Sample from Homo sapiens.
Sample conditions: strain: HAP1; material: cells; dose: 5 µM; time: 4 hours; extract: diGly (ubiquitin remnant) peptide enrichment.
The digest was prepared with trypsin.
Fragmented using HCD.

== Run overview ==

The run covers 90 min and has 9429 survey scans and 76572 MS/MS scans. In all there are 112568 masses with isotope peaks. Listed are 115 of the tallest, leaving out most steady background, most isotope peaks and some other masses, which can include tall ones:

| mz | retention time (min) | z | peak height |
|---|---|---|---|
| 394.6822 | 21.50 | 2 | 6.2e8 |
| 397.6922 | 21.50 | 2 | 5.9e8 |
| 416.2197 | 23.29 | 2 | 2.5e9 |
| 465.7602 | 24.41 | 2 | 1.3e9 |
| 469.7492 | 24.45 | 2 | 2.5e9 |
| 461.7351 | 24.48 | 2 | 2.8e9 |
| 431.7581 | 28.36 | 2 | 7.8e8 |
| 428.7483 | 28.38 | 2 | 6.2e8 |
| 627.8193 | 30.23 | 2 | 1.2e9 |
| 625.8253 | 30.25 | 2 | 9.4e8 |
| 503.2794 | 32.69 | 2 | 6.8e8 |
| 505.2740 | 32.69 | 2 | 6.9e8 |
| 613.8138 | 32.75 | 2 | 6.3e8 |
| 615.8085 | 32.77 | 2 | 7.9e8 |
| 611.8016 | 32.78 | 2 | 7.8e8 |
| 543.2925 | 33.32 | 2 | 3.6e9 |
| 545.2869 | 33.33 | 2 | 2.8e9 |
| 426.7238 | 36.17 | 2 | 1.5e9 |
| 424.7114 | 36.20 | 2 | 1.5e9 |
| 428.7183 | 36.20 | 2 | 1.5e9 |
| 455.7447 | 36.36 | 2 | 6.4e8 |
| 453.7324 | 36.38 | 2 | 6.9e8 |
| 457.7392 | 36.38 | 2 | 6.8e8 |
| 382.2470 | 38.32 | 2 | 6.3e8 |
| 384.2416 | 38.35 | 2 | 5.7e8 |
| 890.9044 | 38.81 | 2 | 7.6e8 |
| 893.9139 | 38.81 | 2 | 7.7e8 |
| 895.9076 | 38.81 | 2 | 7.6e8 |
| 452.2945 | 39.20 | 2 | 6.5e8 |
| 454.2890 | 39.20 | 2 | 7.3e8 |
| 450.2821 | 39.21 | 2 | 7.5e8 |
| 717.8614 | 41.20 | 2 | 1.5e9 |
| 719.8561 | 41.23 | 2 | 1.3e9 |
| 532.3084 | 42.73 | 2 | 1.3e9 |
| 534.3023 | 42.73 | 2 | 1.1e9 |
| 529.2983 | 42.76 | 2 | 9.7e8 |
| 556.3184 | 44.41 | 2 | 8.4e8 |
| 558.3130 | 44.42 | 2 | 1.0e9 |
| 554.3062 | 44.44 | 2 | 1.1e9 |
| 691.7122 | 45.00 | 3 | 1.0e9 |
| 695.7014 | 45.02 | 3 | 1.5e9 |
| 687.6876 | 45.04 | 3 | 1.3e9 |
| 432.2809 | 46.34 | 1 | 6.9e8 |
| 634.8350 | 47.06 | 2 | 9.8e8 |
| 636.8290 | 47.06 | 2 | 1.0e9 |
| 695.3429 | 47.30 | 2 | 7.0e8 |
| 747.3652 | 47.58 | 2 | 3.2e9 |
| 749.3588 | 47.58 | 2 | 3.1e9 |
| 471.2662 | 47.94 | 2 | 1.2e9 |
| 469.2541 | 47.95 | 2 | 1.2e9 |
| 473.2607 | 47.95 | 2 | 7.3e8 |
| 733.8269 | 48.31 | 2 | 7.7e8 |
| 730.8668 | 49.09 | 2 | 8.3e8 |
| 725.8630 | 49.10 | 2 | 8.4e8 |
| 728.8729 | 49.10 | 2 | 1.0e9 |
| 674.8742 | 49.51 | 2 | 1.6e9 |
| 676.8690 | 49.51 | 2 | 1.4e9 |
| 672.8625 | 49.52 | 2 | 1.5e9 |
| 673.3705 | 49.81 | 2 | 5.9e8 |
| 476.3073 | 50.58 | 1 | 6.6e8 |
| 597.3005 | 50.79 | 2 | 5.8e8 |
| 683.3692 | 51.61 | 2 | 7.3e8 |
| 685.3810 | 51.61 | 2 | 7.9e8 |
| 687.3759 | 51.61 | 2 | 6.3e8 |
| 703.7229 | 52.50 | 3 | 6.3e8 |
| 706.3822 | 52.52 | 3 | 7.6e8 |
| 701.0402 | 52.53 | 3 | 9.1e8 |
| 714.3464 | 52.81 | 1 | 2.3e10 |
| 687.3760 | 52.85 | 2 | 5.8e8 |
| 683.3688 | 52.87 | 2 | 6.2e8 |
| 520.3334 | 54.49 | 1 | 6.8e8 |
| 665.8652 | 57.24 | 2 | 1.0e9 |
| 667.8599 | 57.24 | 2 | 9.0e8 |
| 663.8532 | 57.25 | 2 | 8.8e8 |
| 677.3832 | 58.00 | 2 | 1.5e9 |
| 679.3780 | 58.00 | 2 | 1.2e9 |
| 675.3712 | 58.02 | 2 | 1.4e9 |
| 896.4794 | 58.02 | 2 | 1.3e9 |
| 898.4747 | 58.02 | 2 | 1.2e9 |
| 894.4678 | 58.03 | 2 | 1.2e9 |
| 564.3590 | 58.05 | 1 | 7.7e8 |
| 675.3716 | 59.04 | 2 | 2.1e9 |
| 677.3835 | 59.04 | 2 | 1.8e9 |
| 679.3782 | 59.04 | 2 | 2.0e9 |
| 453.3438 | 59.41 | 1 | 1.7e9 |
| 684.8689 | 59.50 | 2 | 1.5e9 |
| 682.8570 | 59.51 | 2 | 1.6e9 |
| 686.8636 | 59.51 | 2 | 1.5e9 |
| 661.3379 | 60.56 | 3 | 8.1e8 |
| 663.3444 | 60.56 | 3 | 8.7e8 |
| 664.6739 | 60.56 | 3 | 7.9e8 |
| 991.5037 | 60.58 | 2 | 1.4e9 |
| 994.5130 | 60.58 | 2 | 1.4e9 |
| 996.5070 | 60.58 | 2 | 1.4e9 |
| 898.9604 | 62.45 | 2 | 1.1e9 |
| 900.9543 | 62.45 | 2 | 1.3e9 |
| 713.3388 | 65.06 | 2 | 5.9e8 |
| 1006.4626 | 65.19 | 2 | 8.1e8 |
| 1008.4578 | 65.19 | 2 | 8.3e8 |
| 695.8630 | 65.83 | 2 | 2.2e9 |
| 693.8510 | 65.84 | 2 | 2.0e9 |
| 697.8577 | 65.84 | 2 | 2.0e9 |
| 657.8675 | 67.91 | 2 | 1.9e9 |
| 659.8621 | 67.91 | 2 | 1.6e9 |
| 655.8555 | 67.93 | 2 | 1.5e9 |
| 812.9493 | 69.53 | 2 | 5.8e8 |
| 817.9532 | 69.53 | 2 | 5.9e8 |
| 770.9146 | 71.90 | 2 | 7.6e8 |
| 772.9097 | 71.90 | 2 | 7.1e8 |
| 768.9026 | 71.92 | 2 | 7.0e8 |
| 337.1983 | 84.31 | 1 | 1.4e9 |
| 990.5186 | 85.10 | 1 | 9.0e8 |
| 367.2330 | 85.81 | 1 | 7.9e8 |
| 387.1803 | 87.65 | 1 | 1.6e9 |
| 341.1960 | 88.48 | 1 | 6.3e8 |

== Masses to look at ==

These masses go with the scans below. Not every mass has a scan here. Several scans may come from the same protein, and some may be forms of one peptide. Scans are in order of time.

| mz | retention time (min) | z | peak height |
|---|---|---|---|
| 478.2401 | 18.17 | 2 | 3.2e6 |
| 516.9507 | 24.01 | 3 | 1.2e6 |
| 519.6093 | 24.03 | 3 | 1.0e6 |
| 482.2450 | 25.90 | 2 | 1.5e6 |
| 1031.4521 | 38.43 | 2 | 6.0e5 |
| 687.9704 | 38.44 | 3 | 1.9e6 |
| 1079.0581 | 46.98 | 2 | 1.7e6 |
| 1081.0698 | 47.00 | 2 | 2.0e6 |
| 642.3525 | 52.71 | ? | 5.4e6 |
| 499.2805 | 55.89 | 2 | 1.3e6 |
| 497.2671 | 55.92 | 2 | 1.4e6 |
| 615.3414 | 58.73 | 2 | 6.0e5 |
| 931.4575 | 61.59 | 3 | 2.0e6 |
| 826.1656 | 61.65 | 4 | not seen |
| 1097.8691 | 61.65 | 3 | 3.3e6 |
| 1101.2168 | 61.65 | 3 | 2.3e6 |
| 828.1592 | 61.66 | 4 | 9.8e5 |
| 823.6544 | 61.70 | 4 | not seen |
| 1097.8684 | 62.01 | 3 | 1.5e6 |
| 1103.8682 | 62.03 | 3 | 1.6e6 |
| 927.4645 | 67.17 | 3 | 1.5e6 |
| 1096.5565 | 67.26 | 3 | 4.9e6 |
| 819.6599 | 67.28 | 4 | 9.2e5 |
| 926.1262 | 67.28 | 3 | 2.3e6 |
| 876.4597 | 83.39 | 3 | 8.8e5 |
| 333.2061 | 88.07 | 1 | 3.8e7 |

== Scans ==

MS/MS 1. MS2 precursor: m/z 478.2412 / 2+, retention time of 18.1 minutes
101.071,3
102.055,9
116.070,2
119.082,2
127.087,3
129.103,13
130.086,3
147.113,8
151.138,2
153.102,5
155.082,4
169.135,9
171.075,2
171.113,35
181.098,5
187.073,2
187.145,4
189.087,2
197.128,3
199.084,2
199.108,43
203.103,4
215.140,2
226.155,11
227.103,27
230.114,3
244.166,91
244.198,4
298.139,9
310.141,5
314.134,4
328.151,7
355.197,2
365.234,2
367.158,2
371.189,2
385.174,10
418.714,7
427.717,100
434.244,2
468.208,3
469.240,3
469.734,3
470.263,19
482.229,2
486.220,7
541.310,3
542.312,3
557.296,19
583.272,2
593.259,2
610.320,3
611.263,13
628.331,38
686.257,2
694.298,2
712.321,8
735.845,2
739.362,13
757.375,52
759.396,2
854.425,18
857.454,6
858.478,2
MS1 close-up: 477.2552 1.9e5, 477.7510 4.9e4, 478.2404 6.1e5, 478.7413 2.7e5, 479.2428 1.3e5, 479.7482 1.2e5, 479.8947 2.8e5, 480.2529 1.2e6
Fragment ions: 147.11 (y1 +K), 244.17 (y2 +P), 470.26 (y4 +PE), 557.30 (y5 +S), 628.33 (y6 +A), 757.38 (y7 +E), 854.43 (y8 +P), 427.72 (y8²⁺), 199.11 (b2 +TP), 328.15 (b3 +E), 486.22 (b5 +AS), 583.27 (b6 +P), 712.32 (b7 +E), 129.10 (y1-H2O), 130.09 (y1-NH3), 226.16 (y2-H2O), 355.20 (y3-H2O), 610.32 (y6-H2O), 739.36 (y7-H2O), 418.71 (y8-H2O²⁺), 181.10 (b2-H2O), 310.14 (b3-H2O), 468.21 (b5-H2O), 694.30 (b7-H2O), 171.11 (a2), 469.24 (precursor-H2O²⁺), 227.10 (int. PE), 298.14 (int. PEA), 314.13 (int. SPE), 385.17 (int. PEAS), 482.23 (int. PEASP), 102.06 (E immonium)
Proposed sequence: TPEASPEPK
Confidence in the match: confident, 99%

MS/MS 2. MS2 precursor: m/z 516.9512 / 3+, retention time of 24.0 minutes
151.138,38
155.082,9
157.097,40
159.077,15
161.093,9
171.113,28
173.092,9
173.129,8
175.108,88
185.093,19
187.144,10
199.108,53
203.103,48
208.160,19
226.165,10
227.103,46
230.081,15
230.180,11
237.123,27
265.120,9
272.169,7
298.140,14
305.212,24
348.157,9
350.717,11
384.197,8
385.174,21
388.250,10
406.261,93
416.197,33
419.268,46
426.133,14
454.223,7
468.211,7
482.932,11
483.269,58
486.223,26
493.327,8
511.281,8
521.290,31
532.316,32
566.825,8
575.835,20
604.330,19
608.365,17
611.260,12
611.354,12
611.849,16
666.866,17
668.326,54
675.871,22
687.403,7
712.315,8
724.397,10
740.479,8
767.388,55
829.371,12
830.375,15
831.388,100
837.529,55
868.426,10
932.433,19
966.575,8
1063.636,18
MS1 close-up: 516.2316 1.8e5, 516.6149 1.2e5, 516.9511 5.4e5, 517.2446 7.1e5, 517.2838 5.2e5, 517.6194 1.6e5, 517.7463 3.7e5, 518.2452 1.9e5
Against scan 1, this peptide measures about 593.36 Da heavier. Shared peaks include that scan's b2, b5 and b7. Moved by the same mass, divided by the ion's charge: that scan's y1 to 740.48 (y6 here), y2 to 837.53 (y7 here), y4 to 1063.64 (y9 here), y8²⁺ to 724.40 (y13²⁺ here).
Fragment ions: 151.14 (y1 +K(+4)), 493.33 (y4 +QTL), 608.37 (y5 +D), 740.48 (y6 +K(+4)), 837.53 (y7 +P), 419.27 (y7²⁺), 966.58 (y8 +E), 1063.64 (y9 +P), 532.32 (y9²⁺), 575.84 (y10²⁺ +S), 611.35 (y11²⁺ +A), 675.87 (y12²⁺ +E), 724.40 (y13²⁺ +P), 483.27 (y13³⁺), 199.11 (b2 +TP), 486.22 (b5 +EAS), 712.32 (b7 +PE), 566.83 (y10-H2O²⁺), 666.87 (y12-H2O²⁺), 468.21 (b5-H2O), 171.11 (a2), 511.28 (precursor-NH3³⁺), 298.14 (int. PEA), 385.17 (int. PEAS), 687.40 (int. PK(+4)DQTL)
Proposed sequence: TPEASPEPK(+4)DQTLK(+4)
Confidence in the match: confident, 99%

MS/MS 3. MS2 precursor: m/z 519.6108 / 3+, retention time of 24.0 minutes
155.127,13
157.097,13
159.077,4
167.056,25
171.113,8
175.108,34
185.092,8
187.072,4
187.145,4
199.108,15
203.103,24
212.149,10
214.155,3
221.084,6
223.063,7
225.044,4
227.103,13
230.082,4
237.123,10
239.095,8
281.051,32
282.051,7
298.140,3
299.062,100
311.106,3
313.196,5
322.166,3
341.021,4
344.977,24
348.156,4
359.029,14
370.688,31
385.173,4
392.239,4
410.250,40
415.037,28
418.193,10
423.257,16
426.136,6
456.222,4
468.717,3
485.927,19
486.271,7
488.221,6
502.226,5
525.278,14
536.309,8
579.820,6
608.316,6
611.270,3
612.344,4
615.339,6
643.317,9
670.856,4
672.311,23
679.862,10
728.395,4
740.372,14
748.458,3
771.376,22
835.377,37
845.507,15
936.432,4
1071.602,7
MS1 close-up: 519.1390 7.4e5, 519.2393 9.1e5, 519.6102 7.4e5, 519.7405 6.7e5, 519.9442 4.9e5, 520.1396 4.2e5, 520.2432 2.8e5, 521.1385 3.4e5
Relative to scan 2, this peptide measures about 7.98 Da heavier. Recurring here: that scan's b2. Shifted by that mass, divided by the ion's charge: scan 2's y6 to 748.46, y7 to 845.51, y7²⁺ to 423.26, y9 to 1071.60, y9²⁺ to 536.31.
Fragment ions: 155.13 (y1 +K(+8)), 612.34 (y5), 748.46 (y6 +K(+8)), 845.51 (y7 +P), 423.26 (y7²⁺), 1071.60 (y9 +PE), 536.31 (y9²⁺), 579.82 (y10²⁺ +S), 615.34 (y11²⁺ +A), 679.86 (y12²⁺ +E), 728.40 (y13²⁺ +P), 485.93 (y13³⁺), 199.11 (b2 +TP), 670.86 (y12-H2O²⁺), 171.11 (a2)
Proposed sequence: TPEASPEPK(+8)DQTLK(+8)
Confidence in the match: fairly confident, 90%

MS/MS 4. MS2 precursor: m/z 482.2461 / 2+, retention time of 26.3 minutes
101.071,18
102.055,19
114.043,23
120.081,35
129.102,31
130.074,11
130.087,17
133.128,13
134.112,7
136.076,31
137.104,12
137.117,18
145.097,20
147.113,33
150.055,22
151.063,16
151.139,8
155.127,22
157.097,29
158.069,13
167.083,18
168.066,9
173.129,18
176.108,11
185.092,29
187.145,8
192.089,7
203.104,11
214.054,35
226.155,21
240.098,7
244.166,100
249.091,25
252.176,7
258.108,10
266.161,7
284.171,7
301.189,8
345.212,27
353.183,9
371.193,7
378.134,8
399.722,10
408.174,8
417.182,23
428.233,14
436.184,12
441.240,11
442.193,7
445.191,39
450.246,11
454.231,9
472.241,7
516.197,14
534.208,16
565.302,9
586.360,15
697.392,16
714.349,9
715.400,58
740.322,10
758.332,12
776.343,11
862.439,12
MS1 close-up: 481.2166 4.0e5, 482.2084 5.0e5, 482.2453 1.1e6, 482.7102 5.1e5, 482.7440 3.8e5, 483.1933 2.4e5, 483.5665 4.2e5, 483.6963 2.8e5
Fragment ions: 155.13 (y1 +K(+8)), 252.18 (y2 +P), 565.30 (y5 +SPE), 862.44 (y8 +PEA), 137.12 (y1-H2O), 102.06 (E immonium)
Proposed sequence: TPEASPEPK(+8)
Confidence in the match: tentative, 45%
Runners-up: GDFDVSVPK, doubtful, 10%

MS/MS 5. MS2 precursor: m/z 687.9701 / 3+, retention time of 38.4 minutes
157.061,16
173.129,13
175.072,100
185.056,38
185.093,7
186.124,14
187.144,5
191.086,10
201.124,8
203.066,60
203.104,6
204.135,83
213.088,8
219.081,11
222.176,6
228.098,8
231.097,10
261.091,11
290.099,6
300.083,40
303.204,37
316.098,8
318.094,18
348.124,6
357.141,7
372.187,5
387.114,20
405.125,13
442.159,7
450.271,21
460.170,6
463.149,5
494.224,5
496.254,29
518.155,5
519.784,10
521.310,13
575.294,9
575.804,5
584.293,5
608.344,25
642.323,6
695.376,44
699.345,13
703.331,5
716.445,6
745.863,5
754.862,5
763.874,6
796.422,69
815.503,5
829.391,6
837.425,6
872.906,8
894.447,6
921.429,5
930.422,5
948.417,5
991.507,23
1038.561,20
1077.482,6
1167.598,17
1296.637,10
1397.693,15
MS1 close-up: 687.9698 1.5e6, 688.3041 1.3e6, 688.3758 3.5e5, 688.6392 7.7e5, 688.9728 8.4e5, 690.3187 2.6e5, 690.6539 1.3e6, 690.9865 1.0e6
Fragment ions: 204.14 (y2 +GK), 303.20 (y3 +V), 450.27 (y4 +F), 521.31 (y5 +A), 608.34 (y6 +S), 695.38 (y7 +S), 796.42 (y8 +T), 1038.56 (y9 +K(gg)), 519.78 (y9²⁺), 1167.60 (y10 +E), 1296.64 (y11 +E), 1397.69 (y12 +T), 699.35 (y12²⁺), 763.87 (y13²⁺ +E), 829.39 (y14²⁺ +M), 872.91 (y15²⁺ +S), 930.42 (y16²⁺ +D), 203.07 (b2 +DS), 318.09 (b3 +D), 405.13 (b4 +S), 186.12 (y2-H2O), 575.29 (y10-H2O²⁺), 754.86 (y13-H2O²⁺), 185.06 (b2-H2O), 300.08 (b3-H2O), 387.11 (b4-H2O), 518.16 (b5-H2O), 175.07 (a2), 290.10 (a3), 191.09 (int. SM-CO), 203.10 (int. ET-CO), 213.09 (int. ET-H2O), 219.08 (int. SM), 231.10 (int. ET), 261.09 (int. ME), 348.12 (int. SME), 372.19 (int. EK(gg)), 463.15 (int. DSME)
Proposed sequence: DSDSMETEEK(gg)TSSAFVGK
Confidence in the match: confident, 99%

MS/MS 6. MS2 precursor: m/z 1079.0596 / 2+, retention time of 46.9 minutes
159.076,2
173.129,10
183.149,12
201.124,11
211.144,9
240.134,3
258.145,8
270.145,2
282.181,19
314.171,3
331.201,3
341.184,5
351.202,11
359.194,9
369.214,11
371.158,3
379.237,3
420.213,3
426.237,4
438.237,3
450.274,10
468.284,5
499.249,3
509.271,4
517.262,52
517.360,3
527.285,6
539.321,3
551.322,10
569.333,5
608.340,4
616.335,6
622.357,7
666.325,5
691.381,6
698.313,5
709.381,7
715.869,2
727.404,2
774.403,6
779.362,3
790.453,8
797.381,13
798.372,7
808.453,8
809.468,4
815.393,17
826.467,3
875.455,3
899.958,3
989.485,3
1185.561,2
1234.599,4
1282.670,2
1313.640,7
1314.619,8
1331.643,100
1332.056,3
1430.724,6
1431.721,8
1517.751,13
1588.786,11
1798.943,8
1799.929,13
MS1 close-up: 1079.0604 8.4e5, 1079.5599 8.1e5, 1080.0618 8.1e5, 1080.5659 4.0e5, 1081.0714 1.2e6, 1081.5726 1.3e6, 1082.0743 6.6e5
Fragment ions: 420.21 (y4), 517.26 (y5 +P), 616.34 (y6 +V), 774.40 (y8 +GT), 875.46 (y9 +T), 989.49 (y10 +N), 1234.60 (y13 +GST), 1331.64 (y14 +P), 666.33 (y14²⁺), 1430.72 (y15 +V), 715.87 (y15²⁺), 1517.75 (y16 +S), 1588.79 (y17 +A), 1798.94 (y19 +PI), 899.96 (y19²⁺), 201.12 (b2 +TV), 258.15 (b3 +G), 359.19 (b4 +T), 569.33 (b6 +PI), 727.40 (b8 +AS), 826.47 (b9 +V), 1282.67 (b14), 499.25 (y5-H2O), 1313.64 (y14-H2O), 1314.62 (y14-NH3), 240.13 (b3-H2O), 341.18 (b4-H2O), 438.24 (b5-H2O), 551.32 (b6-H2O), 622.36 (b7-H2O), 709.38 (b8-H2O), 808.45 (b9-H2O), 173.13 (a2), 331.20 (a4), 159.08 (int. GT), 183.15 (int. PI-CO), 211.14 (int. PI), 282.18 (int. PIA), 369.21 (int. GTPI), 371.16 (int. PGSE), 468.28 (int. PIASV), 1431.72 (y15 13C)
Proposed sequence: TVGTPIASVPGSTNTGTVPGSEK
Confidence in the match: confident, 99%

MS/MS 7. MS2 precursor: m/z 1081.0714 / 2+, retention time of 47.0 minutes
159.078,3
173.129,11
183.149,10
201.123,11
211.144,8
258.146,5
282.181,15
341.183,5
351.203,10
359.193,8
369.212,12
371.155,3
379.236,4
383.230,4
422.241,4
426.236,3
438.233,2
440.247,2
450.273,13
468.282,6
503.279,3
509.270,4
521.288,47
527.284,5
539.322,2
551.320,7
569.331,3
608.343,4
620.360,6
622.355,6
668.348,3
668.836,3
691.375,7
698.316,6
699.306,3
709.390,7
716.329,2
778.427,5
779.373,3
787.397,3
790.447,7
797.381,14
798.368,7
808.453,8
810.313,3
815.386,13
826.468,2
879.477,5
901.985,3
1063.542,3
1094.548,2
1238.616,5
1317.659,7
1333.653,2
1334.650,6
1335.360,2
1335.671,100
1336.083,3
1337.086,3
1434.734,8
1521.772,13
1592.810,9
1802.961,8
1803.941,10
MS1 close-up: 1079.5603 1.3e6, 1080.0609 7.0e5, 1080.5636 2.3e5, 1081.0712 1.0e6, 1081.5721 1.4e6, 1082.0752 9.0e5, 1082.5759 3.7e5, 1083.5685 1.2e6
Relative to scan 6, the neutral mass is about 4.02 Da heavier. The peaks in common include scan 6's b2, b3, b4, b6 and b9. Shifted by that mass: scan 6's y5 to 521.29, y6 to 620.36, y8 to 778.43, y9 to 879.48, y13 to 1238.62.
Fragment ions: 521.29 (y5), 620.36 (y6 +V), 778.43 (y8 +GT), 879.48 (y9 +T), 1238.62 (y13), 1335.67 (y14 +P), 668.35 (y14²⁺), 1434.73 (y15 +V), 1521.77 (y16 +S), 1592.81 (y17 +A), 1802.96 (y19 +PI), 901.99 (y19²⁺), 201.12 (b2 +TV), 258.15 (b3 +G), 359.19 (b4 +T), 569.33 (b6 +PI), 826.47 (b9 +ASV), 503.28 (y5-H2O), 1317.66 (y14-H2O), 341.18 (b4-H2O), 438.23 (b5-H2O), 551.32 (b6-H2O), 622.36 (b7-H2O), 709.39 (b8-H2O), 808.45 (b9-H2O), 173.13 (a2), 159.08 (int. GT), 183.15 (int. PI-CO), 211.14 (int. PI), 282.18 (int. PIA), 369.21 (int. GTPI), 371.16 (int. PGSE), 383.23 (int. TPIA), 468.28 (int. PIASV)
Proposed sequence: TVGTPIASVPGSTNTGTVPGSEK(+4)
Confidence in the match: confident, 99%

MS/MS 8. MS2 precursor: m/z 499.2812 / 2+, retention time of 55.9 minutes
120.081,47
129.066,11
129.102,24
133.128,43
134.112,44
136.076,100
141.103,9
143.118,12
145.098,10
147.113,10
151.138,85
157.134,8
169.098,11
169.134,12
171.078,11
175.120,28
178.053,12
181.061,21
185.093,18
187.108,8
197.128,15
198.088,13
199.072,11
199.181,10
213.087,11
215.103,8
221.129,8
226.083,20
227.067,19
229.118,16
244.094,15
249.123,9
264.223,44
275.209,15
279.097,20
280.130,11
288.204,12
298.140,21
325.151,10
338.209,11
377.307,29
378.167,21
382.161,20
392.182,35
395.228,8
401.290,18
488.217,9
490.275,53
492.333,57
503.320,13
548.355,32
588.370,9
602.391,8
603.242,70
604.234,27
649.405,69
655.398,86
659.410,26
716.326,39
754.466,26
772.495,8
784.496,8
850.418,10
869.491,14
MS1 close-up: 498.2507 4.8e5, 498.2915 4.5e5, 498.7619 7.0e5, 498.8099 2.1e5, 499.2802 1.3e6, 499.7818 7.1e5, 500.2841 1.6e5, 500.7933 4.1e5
Fragment ions: 151.14 (y1 +K(+4)), 264.22 (y2 +L), 377.31 (y3 +L), 492.33 (y4 +D), 655.40 (y5 +Y), 754.47 (y6 +V), 869.49 (y7 +D), 244.09 (b2 +QD), 133.13 (y1-H2O), 134.11 (y1-NH3), 226.08 (b2-H2O), 227.07 (b2-NH3), 325.15 (b3-H2O), 488.22 (b4-H2O), 603.24 (b5-H2O), 716.33 (b6-H2O), 490.28 (precursor-H2O²⁺), 187.11 (int. DV-CO), 215.10 (int. DV), 229.12 (int. DL), 279.10 (int. YD), 378.17 (int. DVY), 392.18 (int. YDL), 136.08 (Y immonium)
Proposed sequence: QDVYDLLK(+4)
Confidence in the match: confident, 99%

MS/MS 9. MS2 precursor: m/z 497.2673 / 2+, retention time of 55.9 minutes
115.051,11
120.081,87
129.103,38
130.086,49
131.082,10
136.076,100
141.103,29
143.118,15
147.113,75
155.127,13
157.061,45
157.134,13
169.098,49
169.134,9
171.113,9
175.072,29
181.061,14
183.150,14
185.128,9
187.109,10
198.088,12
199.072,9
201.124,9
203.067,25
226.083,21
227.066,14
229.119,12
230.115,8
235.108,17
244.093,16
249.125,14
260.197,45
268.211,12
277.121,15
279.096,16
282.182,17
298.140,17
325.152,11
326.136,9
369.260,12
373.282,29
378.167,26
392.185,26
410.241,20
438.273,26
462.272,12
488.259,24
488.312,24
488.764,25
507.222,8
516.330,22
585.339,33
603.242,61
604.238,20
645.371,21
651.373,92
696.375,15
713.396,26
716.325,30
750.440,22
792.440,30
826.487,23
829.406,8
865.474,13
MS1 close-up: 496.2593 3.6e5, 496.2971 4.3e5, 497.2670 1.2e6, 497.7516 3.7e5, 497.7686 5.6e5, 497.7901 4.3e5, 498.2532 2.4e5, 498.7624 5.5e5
Compared with scan 8, this peptide measures about 4.03 Da lighter. The peaks in common include that scan's b2. Moved by the same mass: scan 8's y1 to 147.11, y2 to 260.20, y3 to 373.28, y4 to 488.31, y5 to 651.37.
Fragment ions: 147.11 (y1 +K), 260.20 (y2 +L), 373.28 (y3 +L), 488.31 (y4 +D), 651.37 (y5 +Y), 750.44 (y6 +V), 865.47 (y7 +D), 244.09 (b2 +QD), 129.10 (y1-H2O), 130.09 (y1-NH3), 226.08 (b2-H2O), 227.07 (b2-NH3), 325.15 (b3-H2O), 326.14 (b3-NH3), 603.24 (b5-H2O), 716.33 (b6-H2O), 829.41 (b7-H2O), 488.26 (precursor-H2O²⁺), 201.12 (int. DL-CO), 229.12 (int. DL), 279.10 (int. YD), 378.17 (int. DVY), 392.19 (int. YDL), 136.08 (Y immonium), 488.76 (precursor-H2O²⁺ 13C)
Proposed sequence: QDVYDLLK
Confidence in the match: confident, 99%

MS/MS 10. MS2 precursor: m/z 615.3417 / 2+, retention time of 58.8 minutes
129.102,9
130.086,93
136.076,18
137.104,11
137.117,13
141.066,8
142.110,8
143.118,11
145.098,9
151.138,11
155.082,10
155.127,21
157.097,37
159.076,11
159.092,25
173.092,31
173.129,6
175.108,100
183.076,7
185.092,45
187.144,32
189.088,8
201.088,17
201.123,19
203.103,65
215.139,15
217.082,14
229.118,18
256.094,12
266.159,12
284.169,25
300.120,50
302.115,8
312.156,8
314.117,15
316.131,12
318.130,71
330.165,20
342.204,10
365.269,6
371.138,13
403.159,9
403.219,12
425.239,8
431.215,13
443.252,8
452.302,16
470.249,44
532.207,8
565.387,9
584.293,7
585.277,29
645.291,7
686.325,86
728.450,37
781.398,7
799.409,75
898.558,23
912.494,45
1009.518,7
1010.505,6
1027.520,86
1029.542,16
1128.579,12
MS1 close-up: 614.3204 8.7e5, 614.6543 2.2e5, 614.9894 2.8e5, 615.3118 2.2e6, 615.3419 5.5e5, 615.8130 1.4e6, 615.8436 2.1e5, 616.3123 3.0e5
Fragment ions: 151.14 (y1 +K(+4)), 365.27 (y3 +TL), 452.30 (y4 +S), 565.39 (y5 +I), 728.45 (y6 +Y), 898.56 (y8 +GI), 201.09 (b2 +EA), 183.08 (b2-H2O), 314.12 (b3-H2O), 371.14 (b4-H2O), 173.09 (a2), 136.08 (Y immonium)
Proposed sequence: EAMGIYISTLK(+4)
Confidence in the match: fairly confident, 90%

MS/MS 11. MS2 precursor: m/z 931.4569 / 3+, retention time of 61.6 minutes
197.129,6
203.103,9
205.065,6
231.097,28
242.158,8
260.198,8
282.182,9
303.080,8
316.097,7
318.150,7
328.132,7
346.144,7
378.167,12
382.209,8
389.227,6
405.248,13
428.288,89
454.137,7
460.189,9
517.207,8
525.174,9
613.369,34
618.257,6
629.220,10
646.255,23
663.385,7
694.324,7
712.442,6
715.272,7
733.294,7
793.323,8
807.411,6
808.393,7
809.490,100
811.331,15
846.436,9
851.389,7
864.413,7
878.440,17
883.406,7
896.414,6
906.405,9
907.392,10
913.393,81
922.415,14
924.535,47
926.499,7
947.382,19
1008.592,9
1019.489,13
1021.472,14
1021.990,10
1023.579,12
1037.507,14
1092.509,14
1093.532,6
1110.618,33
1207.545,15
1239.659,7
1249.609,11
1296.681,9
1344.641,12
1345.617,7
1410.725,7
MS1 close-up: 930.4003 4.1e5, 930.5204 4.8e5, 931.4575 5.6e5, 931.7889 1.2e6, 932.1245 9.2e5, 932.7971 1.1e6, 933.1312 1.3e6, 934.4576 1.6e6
Fragment ions: 260.20 (y2 +LK), 428.29 (y4 +PA), 613.37 (y6 +GQ), 712.44 (y7 +V), 809.49 (y8 +P), 405.25 (y8²⁺), 1023.58 (y10 +VD), 1110.62 (y11 +S), 1239.66 (y12 +E), 1296.68 (y13 +G), 1410.73 (y14 +N), 878.44 (y17²⁺ +PTM(ox)), 231.10 (b2 +TE), 378.17 (b3 +F), 811.33 (b7), 1037.51 (b9 +IL), 846.44 (y17-CH4SO²⁺), 793.32 (b7-H2O), 906.41 (b8-H2O), 907.39 (b8-NH3), 1019.49 (b9-H2O), 203.10 (a2), 197.13 (int. PV), 205.07 (int. GM(ox)), 282.18 (int. PAL), 318.15 (int. GM(ox)I), 328.13 (int. PTM(ox)-H2O), 346.14 (int. PTM(ox)), 382.21 (int. PVGQ), 460.19 (int. PTM(ox)N), 517.21 (int. PTM(ox)NG), 646.26 (int. PTM(ox)NGE)
Proposed sequence: TEFTQGM(ox)ILPTM(ox)NGESVDPVGQPALK
Confidence in the match: confident, 99%

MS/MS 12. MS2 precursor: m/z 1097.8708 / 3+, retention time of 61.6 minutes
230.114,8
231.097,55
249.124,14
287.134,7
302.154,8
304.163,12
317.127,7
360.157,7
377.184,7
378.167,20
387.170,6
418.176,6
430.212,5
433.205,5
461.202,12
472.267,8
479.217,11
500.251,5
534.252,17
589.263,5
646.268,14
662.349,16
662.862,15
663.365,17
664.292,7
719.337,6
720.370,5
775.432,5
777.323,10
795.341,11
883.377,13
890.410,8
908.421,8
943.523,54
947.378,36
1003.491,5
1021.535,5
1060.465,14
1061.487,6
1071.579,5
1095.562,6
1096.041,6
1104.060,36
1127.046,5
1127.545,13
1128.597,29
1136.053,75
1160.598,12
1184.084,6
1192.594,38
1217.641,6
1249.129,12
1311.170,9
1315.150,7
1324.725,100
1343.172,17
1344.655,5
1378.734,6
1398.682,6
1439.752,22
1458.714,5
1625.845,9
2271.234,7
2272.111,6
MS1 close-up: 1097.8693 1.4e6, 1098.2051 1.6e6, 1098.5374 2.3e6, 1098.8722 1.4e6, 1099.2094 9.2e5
Fragment ions: 304.16 (y2 +ER), 433.21 (y3 +E), 534.25 (y4 +T), 662.35 (y5 +K), 775.43 (y6 +L), 943.52 (y8 +PA), 472.27 (y8²⁺), 1071.58 (y9 +Q), 1128.60 (y10 +G), 1324.73 (y12 +PV), 662.86 (y12²⁺), 1439.75 (y13 +D), 720.37 (y13²⁺), 1625.85 (y15 +SV), 1136.05 (y21²⁺), 1192.59 (y22²⁺ +L), 1249.13 (y23²⁺ +I), 1343.17 (y25²⁺ +GM), 231.10 (b2 +TE), 378.17 (b3 +F), 479.22 (b4 +T), 664.29 (b6 +QG), 795.34 (b7 +M), 908.42 (b8 +I), 287.13 (y2-NH3), 1104.06 (y21-CH4SO²⁺), 1127.05 (y21-H2O²⁺), 1127.55 (y21-NH3²⁺), 1160.60 (y22-CH4SO²⁺), 1184.08 (y22-NH3²⁺), 1311.17 (y25-CH4SO²⁺), 1398.68 (y26-NH3²⁺), 360.16 (b3-H2O), 461.20 (b4-H2O), 589.26 (b5-H2O), 777.32 (b7-H2O), 890.41 (b8-H2O), 1003.49 (b9-H2O), 230.11 (int. TQ), 249.12 (int. FT), 302.15 (int. GMI), 317.13 (int. QGM), 377.18 (int. FTQ), 418.18 (int. TQGM), 430.21 (int. QGMI), 663.37 (y12²⁺ 13C)
Proposed sequence: TEFTQGMILPTM(ox)NGESVDPVGQPALKTEER
Confidence in the match: confident, 99%

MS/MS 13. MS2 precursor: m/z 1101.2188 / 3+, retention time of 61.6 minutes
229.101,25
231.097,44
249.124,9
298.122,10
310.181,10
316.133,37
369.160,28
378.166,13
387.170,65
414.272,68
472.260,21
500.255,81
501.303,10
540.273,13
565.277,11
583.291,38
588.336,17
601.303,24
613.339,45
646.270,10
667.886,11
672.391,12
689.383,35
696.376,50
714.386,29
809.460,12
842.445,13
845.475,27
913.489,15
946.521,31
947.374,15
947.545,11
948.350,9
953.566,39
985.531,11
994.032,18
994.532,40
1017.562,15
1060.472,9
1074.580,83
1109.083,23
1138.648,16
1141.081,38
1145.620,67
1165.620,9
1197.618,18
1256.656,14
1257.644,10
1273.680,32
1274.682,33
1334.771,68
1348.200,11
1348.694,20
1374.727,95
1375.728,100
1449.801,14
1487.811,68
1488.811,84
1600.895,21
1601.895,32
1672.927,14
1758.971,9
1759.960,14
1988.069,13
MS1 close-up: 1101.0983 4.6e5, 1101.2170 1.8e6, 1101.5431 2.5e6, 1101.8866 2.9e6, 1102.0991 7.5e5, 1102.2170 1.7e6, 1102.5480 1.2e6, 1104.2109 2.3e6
Compared with scan 12, this peptide measures about 10.04 Da heavier. Recurring here: scan 12's b2 and b3. Moved by the same mass, divided by the ion's charge: scan 12's y5 to 672.39, y8 to 953.57, y10 to 1138.65, y12 to 1334.77, y12²⁺ to 667.89.
Fragment ions: 310.18 (y2 +ER(+6)), 540.27 (y4 +TE), 672.39 (y5 +K(+4)), 953.57 (y8 +PAL), 1138.65 (y10 +GQ), 1334.77 (y12 +PV), 667.89 (y12²⁺), 1449.80 (y13 +D), 1141.08 (y21²⁺), 1197.62 (y22²⁺ +L), 1348.20 (y25²⁺ +GMI), 231.10 (b2 +TE), 378.17 (b3 +F), 809.46 (y15-H2O²⁺), 1165.62 (y22-CH4SO²⁺), 1348.69 (y25²⁺ 13C)
Proposed sequence: TEFTQGMILPTM(ox)NGESVDPVGQPALK(+4)TEER(+6)
Confidence in the match: fairly confident, 90%

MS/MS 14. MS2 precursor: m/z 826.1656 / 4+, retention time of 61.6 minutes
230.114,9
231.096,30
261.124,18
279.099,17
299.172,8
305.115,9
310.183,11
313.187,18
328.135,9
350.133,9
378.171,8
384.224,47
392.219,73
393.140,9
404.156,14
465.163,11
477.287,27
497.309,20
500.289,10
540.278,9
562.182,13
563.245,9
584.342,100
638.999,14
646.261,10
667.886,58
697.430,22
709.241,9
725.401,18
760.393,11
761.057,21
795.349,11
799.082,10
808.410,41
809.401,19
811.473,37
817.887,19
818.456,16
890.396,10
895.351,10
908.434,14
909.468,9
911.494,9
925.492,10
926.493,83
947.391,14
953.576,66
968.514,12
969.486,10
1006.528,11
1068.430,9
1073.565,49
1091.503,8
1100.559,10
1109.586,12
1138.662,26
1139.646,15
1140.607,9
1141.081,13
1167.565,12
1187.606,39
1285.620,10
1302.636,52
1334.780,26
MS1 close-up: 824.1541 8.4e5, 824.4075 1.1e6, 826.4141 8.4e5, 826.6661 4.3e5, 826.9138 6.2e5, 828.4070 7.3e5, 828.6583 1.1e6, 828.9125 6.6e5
Same neutral mass as scan 13, in a different charge state and at about the same time. The peaks in common include scan 13's b3, y2, y4, y8, y10, y12, y12²⁺ and y21²⁺.
Fragment ions: 310.18 (y2 +ER(+6)), 540.28 (y4 +TE), 953.58 (y8), 477.29 (y8²⁺), 1138.66 (y10 +GQ), 1334.78 (y12 +PV), 667.89 (y12²⁺), 725.40 (y13²⁺ +D), 818.46 (y15²⁺ +SV), 911.49 (y17²⁺ +GE), 968.51 (y18²⁺ +N), 1141.08 (y21²⁺ +PTM(ox)), 761.06 (y21³⁺), 231.10 (b2 +TE), 378.17 (b3 +F), 795.35 (b7), 908.43 (b8 +I), 1100.56 (b10-H2O), 646.26 (int. PTM(ox)NGE)
Proposed sequence: TEFTQGMILPTM(ox)NGESVDPVGQPALK(+4)TEER(+6)
Confidence in the match: fairly confident, 90%

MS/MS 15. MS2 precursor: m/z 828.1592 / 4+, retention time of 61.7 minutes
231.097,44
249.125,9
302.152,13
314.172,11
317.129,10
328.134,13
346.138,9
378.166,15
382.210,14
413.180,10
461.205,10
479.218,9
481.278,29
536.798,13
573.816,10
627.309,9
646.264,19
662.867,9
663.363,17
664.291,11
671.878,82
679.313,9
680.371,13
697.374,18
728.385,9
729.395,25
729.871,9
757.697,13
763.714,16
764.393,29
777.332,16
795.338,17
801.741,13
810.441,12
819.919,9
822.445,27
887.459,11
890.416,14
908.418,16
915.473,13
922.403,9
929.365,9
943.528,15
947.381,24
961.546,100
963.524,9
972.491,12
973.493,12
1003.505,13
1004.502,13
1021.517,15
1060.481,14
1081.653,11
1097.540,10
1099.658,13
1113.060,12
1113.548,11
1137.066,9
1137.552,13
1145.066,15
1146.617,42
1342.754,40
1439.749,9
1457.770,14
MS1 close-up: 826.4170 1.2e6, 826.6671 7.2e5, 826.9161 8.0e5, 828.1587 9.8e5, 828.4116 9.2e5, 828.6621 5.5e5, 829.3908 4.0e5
Relative to scan 12, this peptide measures about 18.02 Da heavier. Recurring here: that scan's b2, b3, b4, b6, b7 and b8. Moved by the same mass, divided by the ion's charge: scan 12's y5 to 680.37, y8 to 961.55, y8²⁺ to 481.28, y10 to 1146.62, y12 to 1342.75.
Fragment ions: 314.17 (y2 +ER(+10)), 680.37 (y5 +K(+8)TE), 961.55 (y8 +PAL), 481.28 (y8²⁺), 1146.62 (y10 +GQ), 573.82 (y10²⁺), 1342.75 (y12 +PV), 671.88 (y12²⁺), 1457.77 (y13 +D), 729.40 (y13²⁺), 822.45 (y15²⁺ +SV), 915.47 (y17²⁺ +GE), 972.49 (y18²⁺ +N), 1145.07 (y21²⁺ +PTM(ox)), 763.71 (y21³⁺), 231.10 (b2 +TE), 378.17 (b3 +F), 479.22 (b4 +T), 664.29 (b6 +QG), 795.34 (b7 +M), 908.42 (b8 +I), 1021.52 (b9 +L), 943.53 (y8-H2O), 536.80 (y9-NH3²⁺), 662.87 (y12-H2O²⁺), 663.36 (y12-NH3²⁺), 1439.75 (y13-H2O), 1113.06 (y21-CH4SO²⁺), 461.21 (b4-H2O), 777.33 (b7-H2O), 890.42 (b8-H2O), 1003.51 (b9-H2O), 249.13 (int. FT), 302.15 (int. GMI), 317.13 (int. QGM), 382.21 (int. PVGQ), 1004.50 (b9-H2O 13C)
Proposed sequence: TEFTQGMILPTM(ox)NGESVDPVGQPALK(+8)TEER(+10)
Confidence in the match: confident, 98%

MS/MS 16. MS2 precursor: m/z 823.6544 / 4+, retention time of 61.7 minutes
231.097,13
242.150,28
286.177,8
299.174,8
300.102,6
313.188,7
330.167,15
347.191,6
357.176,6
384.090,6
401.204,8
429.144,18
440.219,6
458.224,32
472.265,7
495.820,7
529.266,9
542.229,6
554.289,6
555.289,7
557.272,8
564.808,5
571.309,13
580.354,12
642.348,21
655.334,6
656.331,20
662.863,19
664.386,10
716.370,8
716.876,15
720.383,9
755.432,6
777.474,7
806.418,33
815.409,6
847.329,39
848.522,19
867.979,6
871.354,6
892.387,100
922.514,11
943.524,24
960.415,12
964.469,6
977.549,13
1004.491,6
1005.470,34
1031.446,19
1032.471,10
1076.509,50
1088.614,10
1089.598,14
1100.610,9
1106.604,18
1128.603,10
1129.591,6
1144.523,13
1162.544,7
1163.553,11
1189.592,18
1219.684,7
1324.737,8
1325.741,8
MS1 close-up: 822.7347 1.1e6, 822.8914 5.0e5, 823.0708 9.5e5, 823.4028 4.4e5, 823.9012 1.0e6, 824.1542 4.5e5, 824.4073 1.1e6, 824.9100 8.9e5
Fragment ions: 943.52 (y8), 472.27 (y8²⁺), 1128.60 (y10 +GQ), 564.81 (y10²⁺), 1324.74 (y12 +PV), 662.86 (y12²⁺), 720.38 (y13²⁺ +D), 231.10 (b2 +TE), 1004.49 (b9-NH3), 1325.74 (y12 13C)
Proposed sequence: TEFTQGMILPTM(ox)NGESVDPVGQPALKTEER
Confidence in the match: doubtful, 35%
Runners-up: TEFTQGM(ox)ILPTMNGESVDPVGQPALKTEER, doubtful, 20%

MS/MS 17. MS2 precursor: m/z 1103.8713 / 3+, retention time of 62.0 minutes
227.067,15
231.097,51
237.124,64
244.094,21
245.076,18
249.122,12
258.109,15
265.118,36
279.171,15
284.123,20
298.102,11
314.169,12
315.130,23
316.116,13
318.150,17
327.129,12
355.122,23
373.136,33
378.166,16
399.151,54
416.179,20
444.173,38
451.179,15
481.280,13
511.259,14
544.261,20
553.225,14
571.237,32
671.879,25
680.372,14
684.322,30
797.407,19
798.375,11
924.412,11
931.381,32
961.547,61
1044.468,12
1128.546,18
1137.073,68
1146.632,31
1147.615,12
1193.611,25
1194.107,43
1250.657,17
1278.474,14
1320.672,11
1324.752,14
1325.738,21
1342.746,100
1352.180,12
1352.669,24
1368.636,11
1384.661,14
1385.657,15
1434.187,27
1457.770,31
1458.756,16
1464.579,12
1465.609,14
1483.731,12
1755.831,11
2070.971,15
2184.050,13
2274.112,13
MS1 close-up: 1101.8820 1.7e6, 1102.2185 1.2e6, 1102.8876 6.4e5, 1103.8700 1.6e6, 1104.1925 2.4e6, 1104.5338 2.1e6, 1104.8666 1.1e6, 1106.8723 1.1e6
The same neutral mass as scan 15, in a different charge state and at about the same time. A modification may sit on another residue here, which would move the fragments between the two sites. The peaks in common include that scan's y2, y5, y8, y8²⁺, y10, y12, y12²⁺ and y13.
Fragment ions: 314.17 (y2 +ER(+10)), 544.26 (y4 +TE), 680.37 (y5 +K(+8)), 961.55 (y8 +PAL), 481.28 (y8²⁺), 1146.63 (y10 +GQ), 1342.75 (y12 +PV), 671.88 (y12²⁺), 1457.77 (y13 +D), 1137.07 (y21²⁺), 1193.61 (y22²⁺ +L), 1352.18 (y25²⁺ +GM(ox)I), 231.10 (b2 +TE), 378.17 (b3 +F), 924.41 (b8), 1434.19 (b27²⁺), 1324.75 (y12-H2O), 1325.74 (y12-NH3), 1128.55 (y21-NH3²⁺), 318.15 (int. GM(ox)I), 1194.11 (y22²⁺ 13C)
Proposed sequence: TEFTQGM(ox)ILPTMNGESVDPVGQPALK(+8)TEER(+10)
Confidence in the match: fairly confident, 90%

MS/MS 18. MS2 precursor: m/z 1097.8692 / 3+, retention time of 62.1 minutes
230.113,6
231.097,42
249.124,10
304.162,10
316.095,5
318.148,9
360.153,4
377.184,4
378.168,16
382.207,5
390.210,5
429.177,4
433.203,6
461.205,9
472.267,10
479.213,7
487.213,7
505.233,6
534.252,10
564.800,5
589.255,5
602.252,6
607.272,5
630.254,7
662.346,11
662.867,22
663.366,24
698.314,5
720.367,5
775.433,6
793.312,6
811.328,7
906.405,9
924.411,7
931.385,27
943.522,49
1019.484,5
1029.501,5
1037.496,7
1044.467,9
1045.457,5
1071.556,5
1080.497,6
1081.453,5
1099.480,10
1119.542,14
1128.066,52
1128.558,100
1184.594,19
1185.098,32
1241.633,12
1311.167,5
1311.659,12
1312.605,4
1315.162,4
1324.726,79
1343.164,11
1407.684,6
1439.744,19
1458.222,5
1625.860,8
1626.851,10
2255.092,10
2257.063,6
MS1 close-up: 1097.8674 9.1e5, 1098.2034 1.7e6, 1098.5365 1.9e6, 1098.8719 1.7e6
Same precursor as scan 12 and at about the same time. A modification may sit on another residue here, which would move the fragments between the two sites. The peaks in common include scan 12's y6, y8, y8²⁺, y12, y12²⁺, y13, y15 and y25²⁺.
Fragment ions: 304.16 (y2 +ER), 433.20 (y3 +E), 534.25 (y4 +T), 662.35 (y5 +K), 775.43 (y6 +L), 943.52 (y8 +PA), 472.27 (y8²⁺), 564.80 (y10²⁺ +GQ), 1324.73 (y12 +PV), 662.87 (y12²⁺), 1439.74 (y13 +D), 1625.86 (y15 +SV), 2255.09 (y21), 1128.07 (y21²⁺), 1184.59 (y22²⁺ +L), 1343.16 (y25²⁺ +GM(ox)I), 231.10 (b2 +TE), 378.17 (b3 +F), 479.21 (b4 +T), 607.27 (b5 +Q), 811.33 (b7 +GM(ox)), 924.41 (b8 +I), 1037.50 (b9 +L), 1119.54 (y21-NH3²⁺), 1311.17 (y25-CH4SO²⁺), 360.15 (b3-H2O), 461.21 (b4-H2O), 589.26 (b5-H2O), 793.31 (b7-H2O), 906.41 (b8-H2O), 1019.48 (b9-H2O), 230.11 (int. TQ), 249.12 (int. FT), 318.15 (int. GM(ox)I), 377.18 (int. FTQ), 382.21 (int. PVGQ), 630.25 (int. PTMNGE), 663.37 (y12²⁺ 13C), 1128.56 (y21²⁺ 13C), 1185.10 (y22²⁺ 13C), 1311.66 (y25-CH4SO²⁺ 13C), 1626.85 (y15 13C)
Proposed sequence: TEFTQGM(ox)ILPTMNGESVDPVGQPALKTEER
Confidence in the match: confident, 99%

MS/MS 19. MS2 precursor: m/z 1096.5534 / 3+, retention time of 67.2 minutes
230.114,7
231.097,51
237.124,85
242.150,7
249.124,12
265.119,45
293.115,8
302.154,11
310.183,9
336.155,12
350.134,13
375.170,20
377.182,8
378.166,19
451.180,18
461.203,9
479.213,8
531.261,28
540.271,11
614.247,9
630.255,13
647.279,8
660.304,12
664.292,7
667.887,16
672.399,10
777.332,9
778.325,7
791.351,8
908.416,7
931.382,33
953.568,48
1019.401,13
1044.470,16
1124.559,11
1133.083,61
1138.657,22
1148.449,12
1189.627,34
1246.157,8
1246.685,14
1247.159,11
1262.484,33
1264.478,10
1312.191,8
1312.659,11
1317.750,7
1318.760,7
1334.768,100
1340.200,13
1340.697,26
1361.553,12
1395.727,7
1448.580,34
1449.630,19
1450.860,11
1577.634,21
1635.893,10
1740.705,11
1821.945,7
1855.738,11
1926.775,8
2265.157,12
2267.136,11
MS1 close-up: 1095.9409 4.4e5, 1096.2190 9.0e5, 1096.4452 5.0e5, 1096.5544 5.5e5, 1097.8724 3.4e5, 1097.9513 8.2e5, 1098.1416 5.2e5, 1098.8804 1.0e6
Against scan 18, the neutral mass is about 3.95 Da lighter. The peaks in common include that scan's b2, b3 and b4.
Fragment ions: 310.18 (y2 +ER(+6)), 540.27 (y4 +TE), 2267.14 (y21), 1247.16 (y23²⁺ +IL), 231.10 (b2 +TE), 378.17 (b3 +F), 479.21 (b4 +T), 664.29 (b6 +QG), 908.42 (b8 +MI), 1318.76 (y12-H2O), 461.20 (b4-H2O)
Proposed sequence: TEFTQGMILPTMNGESVDPVGQPALK(+6)TEER(+6)
Confidence in the match: fairly confident, 90%

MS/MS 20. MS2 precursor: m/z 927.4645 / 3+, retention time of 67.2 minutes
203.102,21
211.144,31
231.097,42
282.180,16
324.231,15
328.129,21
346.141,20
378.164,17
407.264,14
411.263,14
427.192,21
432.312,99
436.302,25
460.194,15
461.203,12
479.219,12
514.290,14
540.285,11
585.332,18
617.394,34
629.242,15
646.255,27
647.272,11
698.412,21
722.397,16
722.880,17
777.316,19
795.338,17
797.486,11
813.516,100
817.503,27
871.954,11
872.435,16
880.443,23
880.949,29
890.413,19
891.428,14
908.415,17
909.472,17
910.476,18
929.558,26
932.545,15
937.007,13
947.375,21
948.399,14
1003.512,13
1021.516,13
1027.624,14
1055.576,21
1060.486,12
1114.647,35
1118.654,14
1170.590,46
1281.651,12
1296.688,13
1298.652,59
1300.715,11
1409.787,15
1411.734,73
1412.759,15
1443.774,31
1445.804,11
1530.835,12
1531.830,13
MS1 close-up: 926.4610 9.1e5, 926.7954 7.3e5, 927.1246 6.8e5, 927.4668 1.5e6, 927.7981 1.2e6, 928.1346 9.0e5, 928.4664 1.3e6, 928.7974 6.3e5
Compared with scan 18, the neutral mass is about 511.21 Da lighter. Recurring here: scan 18's b2, b3 and b4. Moved by the same mass, divided by the ion's charge: that scan's y8 to 432.31 (y4 here), y12 to 813.52 (y8 here), y12²⁺ to 407.26 (y8²⁺ here), y15 to 1114.65 (y11 here).
Fragment ions: 432.31 (y4), 617.39 (y6 +GQ), 813.52 (y8 +PV), 407.26 (y8²⁺), 1027.62 (y10 +VD), 1114.65 (y11 +S), 1300.72 (y13 +GE), 880.44 (y17²⁺), 231.10 (b2 +TE), 378.16 (b3 +F), 479.22 (b4 +T), 795.34 (b7 +QGM), 908.42 (b8 +I), 1021.52 (b9 +L), 461.20 (b4-H2O), 647.27 (b6-NH3), 777.32 (b7-H2O), 890.41 (b8-H2O), 1003.51 (b9-H2O), 203.10 (a2), 282.18 (int. PAL), 324.23 (int. ILP), 646.26 (int. PTM(ox)NGE), 880.95 (y17²⁺ 13C)
Proposed sequence: TEFTQGMILPTM(ox)NGESVDPVGQPALK(+4)
Confidence in the match: fairly confident, 90%

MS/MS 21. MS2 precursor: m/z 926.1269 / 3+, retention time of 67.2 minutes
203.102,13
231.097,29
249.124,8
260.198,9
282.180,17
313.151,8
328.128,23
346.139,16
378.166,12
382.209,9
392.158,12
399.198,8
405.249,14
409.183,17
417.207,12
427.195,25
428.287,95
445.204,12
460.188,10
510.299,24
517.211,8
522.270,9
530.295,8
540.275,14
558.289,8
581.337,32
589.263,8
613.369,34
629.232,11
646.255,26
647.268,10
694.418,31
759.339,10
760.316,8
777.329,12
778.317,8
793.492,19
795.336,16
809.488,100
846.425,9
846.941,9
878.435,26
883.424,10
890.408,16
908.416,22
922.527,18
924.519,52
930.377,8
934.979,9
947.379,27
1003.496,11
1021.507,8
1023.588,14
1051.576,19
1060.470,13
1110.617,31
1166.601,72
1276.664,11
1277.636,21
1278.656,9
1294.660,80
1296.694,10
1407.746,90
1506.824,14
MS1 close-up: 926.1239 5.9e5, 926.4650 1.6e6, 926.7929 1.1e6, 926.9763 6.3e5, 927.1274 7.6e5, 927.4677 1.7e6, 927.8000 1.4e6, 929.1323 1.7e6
Compared with scan 11, the neutral mass is about 15.99 Da lighter. Shared peaks include scan 11's y4, y6, y8, y8²⁺, y10, y11, y13 and y17²⁺. Moved by the same mass: that scan's b7 to 795.34, b9 to 1021.51.
Fragment ions: 260.20 (y2 +LK), 428.29 (y4 +PA), 613.37 (y6 +GQ), 809.49 (y8 +PV), 405.25 (y8²⁺), 924.52 (y9 +D), 1023.59 (y10 +V), 1110.62 (y11 +S), 1296.69 (y13 +GE), 878.44 (y17²⁺), 934.98 (y18²⁺ +L), 231.10 (b2 +TE), 378.17 (b3 +F), 795.34 (b7), 908.42 (b8 +I), 1021.51 (b9 +L), 589.26 (b5-H2O), 647.27 (b6-NH3), 777.33 (b7-H2O), 778.32 (b7-NH3), 890.41 (b8-H2O), 1003.50 (b9-H2O), 203.10 (a2), 249.12 (int. FT), 282.18 (int. PAL), 382.21 (int. PVGQ), 460.19 (int. PTM(ox)N), 517.21 (int. PTM(ox)NG), 646.26 (int. PTM(ox)NGE)
Proposed sequence: TEFTQGMILPTM(ox)NGESVDPVGQPALK
Confidence in the match: confident, 99%

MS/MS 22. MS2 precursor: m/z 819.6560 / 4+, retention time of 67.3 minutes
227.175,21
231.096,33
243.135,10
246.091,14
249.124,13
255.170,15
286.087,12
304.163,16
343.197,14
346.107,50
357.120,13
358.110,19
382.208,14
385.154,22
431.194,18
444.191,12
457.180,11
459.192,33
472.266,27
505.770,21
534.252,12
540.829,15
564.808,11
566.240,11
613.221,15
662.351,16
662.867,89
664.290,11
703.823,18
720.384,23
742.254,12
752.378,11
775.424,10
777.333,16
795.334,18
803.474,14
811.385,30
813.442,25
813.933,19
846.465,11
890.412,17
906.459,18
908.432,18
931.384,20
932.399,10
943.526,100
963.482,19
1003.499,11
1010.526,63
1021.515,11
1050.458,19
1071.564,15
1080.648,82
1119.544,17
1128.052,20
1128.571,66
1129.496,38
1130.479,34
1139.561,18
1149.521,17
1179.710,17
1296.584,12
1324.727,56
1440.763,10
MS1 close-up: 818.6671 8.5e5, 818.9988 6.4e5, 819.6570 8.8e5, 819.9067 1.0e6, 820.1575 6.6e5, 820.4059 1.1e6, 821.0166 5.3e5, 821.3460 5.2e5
Compared with scan 19, this peptide measures about 12.04 Da lighter. The peaks in common include that scan's b2, b6 and b8.
Fragment ions: 304.16 (y2 +ER), 534.25 (y4 +TE), 662.35 (y5 +K), 775.42 (y6 +L), 846.47 (y7 +A), 943.53 (y8 +P), 472.27 (y8²⁺), 1071.56 (y9 +Q), 564.81 (y10²⁺ +G), 1324.73 (y12 +PV), 662.87 (y12²⁺), 720.38 (y13²⁺ +D), 813.44 (y15²⁺ +SV), 906.46 (y17²⁺ +GE), 963.48 (y18²⁺ +N), 1128.05 (y21²⁺ +PTM), 752.38 (y21³⁺), 231.10 (b2 +TE), 664.29 (b6), 795.33 (b7 +M), 908.43 (b8 +I), 1021.52 (b9 +L), 1119.54 (y21-NH3²⁺), 777.33 (b7-H2O), 890.41 (b8-H2O), 1003.50 (b9-H2O), 227.18 (int. IL), 246.09 (int. MN), 249.12 (int. FT), 382.21 (int. PVGQ), 444.19 (int. PTMN)
Proposed sequence: TEFTQGMILPTMNGESVDPVGQPALKTEER
Confidence in the match: confident, 99%

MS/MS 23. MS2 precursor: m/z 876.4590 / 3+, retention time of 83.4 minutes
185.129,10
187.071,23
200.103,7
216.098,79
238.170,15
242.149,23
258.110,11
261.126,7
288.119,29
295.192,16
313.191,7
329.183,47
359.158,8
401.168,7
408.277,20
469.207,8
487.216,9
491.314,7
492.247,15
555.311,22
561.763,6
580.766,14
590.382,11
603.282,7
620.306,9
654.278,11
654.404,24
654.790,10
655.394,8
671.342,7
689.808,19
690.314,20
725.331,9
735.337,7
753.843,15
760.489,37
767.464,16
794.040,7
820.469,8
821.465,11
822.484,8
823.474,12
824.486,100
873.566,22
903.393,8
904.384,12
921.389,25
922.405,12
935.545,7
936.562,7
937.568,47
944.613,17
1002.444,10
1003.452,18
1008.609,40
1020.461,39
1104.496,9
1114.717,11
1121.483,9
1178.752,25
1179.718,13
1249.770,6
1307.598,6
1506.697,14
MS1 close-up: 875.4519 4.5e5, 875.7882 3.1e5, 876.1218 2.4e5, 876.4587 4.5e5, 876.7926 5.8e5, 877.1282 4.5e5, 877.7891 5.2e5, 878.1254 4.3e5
Fragment ions: 238.17 (y2 +SK(+4)), 295.19 (y3 +G), 408.28 (y4 +L), 555.31 (y5 +M(ox)), 767.46 (y7 +LV), 824.49 (y8 +G), 937.57 (y9 +L), 1008.61 (y10 +A), 216.10 (b2 +TN), 329.18 (b3 +L), 492.25 (b4 +Y), 620.31 (b5 +Q), 735.34 (b6 +D), 921.39 (b8 +DA), 1020.46 (b9 +V), 491.31 (y5-CH4SO), 590.38 (y6-CH4SO), 760.49 (y8-CH4SO), 944.61 (y10-CH4SO), 1114.72 (y12-CH4SO), 603.28 (b5-NH3), 903.39 (b8-H2O), 1002.44 (b9-H2O), 1104.50 (b10-NH3), 185.13 (int. LA), 187.07 (int. DA), 200.10 (int. AAG), 242.15 (int. AGL), 258.11 (int. GEA), 261.13 (int. M(ox)L), 288.12 (int. TGE), 313.19 (int. AAGL), 359.16 (int. TGEA), 401.17 (int. DDAV)
Proposed sequence: TNLYQDDAVTGEAAGLALGLVM(ox)LGSK(+4)
Confidence in the match: confident, 99%

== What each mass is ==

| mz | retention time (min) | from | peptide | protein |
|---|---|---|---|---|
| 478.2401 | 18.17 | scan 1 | TPEASPEPK | PSMD1 |
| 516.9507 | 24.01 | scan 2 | TPEASPEPK(+4)DQTLK(+4) | PSMD1 |
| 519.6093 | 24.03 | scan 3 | TPEASPEPK(+8)DQTLK(+8) | PSMD1 |
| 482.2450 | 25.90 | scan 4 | TPEASPEPK(+8) (only a guess) | PSMD1, if the peptide is right |
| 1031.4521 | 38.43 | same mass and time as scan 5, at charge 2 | DSDSMETEEK(gg)TSSAFVGK | PSMD1 |
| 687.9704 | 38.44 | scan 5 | DSDSMETEEK(gg)TSSAFVGK | PSMD1 |
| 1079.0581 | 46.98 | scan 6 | TVGTPIASVPGSTNTGTVPGSEK | PSMD1 |
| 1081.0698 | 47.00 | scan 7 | TVGTPIASVPGSTNTGTVPGSEK(+4) | PSMD1 |
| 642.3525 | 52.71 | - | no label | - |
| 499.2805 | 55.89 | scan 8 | QDVYDLLK(+4) | PSMD1 |
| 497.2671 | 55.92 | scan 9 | QDVYDLLK | PSMD1 |
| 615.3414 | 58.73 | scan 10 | EAMGIYISTLK(+4) | AHSA1 |
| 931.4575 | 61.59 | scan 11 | TEFTQGM(ox)ILPTM(ox)NGESVDPVGQPALK | AHSA1 |
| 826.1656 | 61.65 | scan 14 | TEFTQGMILPTM(ox)NGESVDPVGQPALK(+4)TEER(+6) | AHSA1 |
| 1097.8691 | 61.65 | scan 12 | TEFTQGMILPTM(ox)NGESVDPVGQPALKTEER | AHSA1 |
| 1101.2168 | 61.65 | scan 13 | TEFTQGMILPTM(ox)NGESVDPVGQPALK(+4)TEER(+6) | AHSA1 |
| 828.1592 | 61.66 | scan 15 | TEFTQGMILPTM(ox)NGESVDPVGQPALK(+8)TEER(+10) | AHSA1 |
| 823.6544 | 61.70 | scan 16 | TEFTQGMILPTM(ox)NGESVDPVGQPALKTEER (only a guess) | AHSA1, if the peptide is right |
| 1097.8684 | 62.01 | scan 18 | TEFTQGM(ox)ILPTMNGESVDPVGQPALKTEER | AHSA1 |
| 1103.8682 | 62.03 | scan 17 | TEFTQGM(ox)ILPTMNGESVDPVGQPALK(+8)TEER(+10) | AHSA1 |
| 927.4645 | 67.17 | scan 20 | TEFTQGMILPTM(ox)NGESVDPVGQPALK(+4) | AHSA1 |
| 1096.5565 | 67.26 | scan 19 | TEFTQGMILPTMNGESVDPVGQPALK(+6)TEER(+6) | AHSA1 |
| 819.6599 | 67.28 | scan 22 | TEFTQGMILPTMNGESVDPVGQPALKTEER | AHSA1 |
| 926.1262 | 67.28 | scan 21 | TEFTQGMILPTM(ox)NGESVDPVGQPALK | AHSA1 |
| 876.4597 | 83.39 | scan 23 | TNLYQDDAVTGEAAGLALGLVM(ox)LGSK(+4) | PSMD1 |
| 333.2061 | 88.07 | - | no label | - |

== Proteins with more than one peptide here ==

- Scans 1, 2, 3, 5, 6, 7, 8, 9 and 23: 6 peptides of 26S proteasome non-ATPase regulatory subunit 1 (PSMD1, Q99460). These scans cover residues 270-324 and 491-524 of its 953 residues. Scan 4 may belong here too.
- Scans 10, 11, 12, 13, 14, 15, 17, 18, 19, 20, 21 and 22: 3 peptides of Activator of 90 kDa heat shock protein ATPase homolog 1 (AHSA1, O95433). These scans cover residues 146-186 of its 338 residues. Scan 16 may belong here too.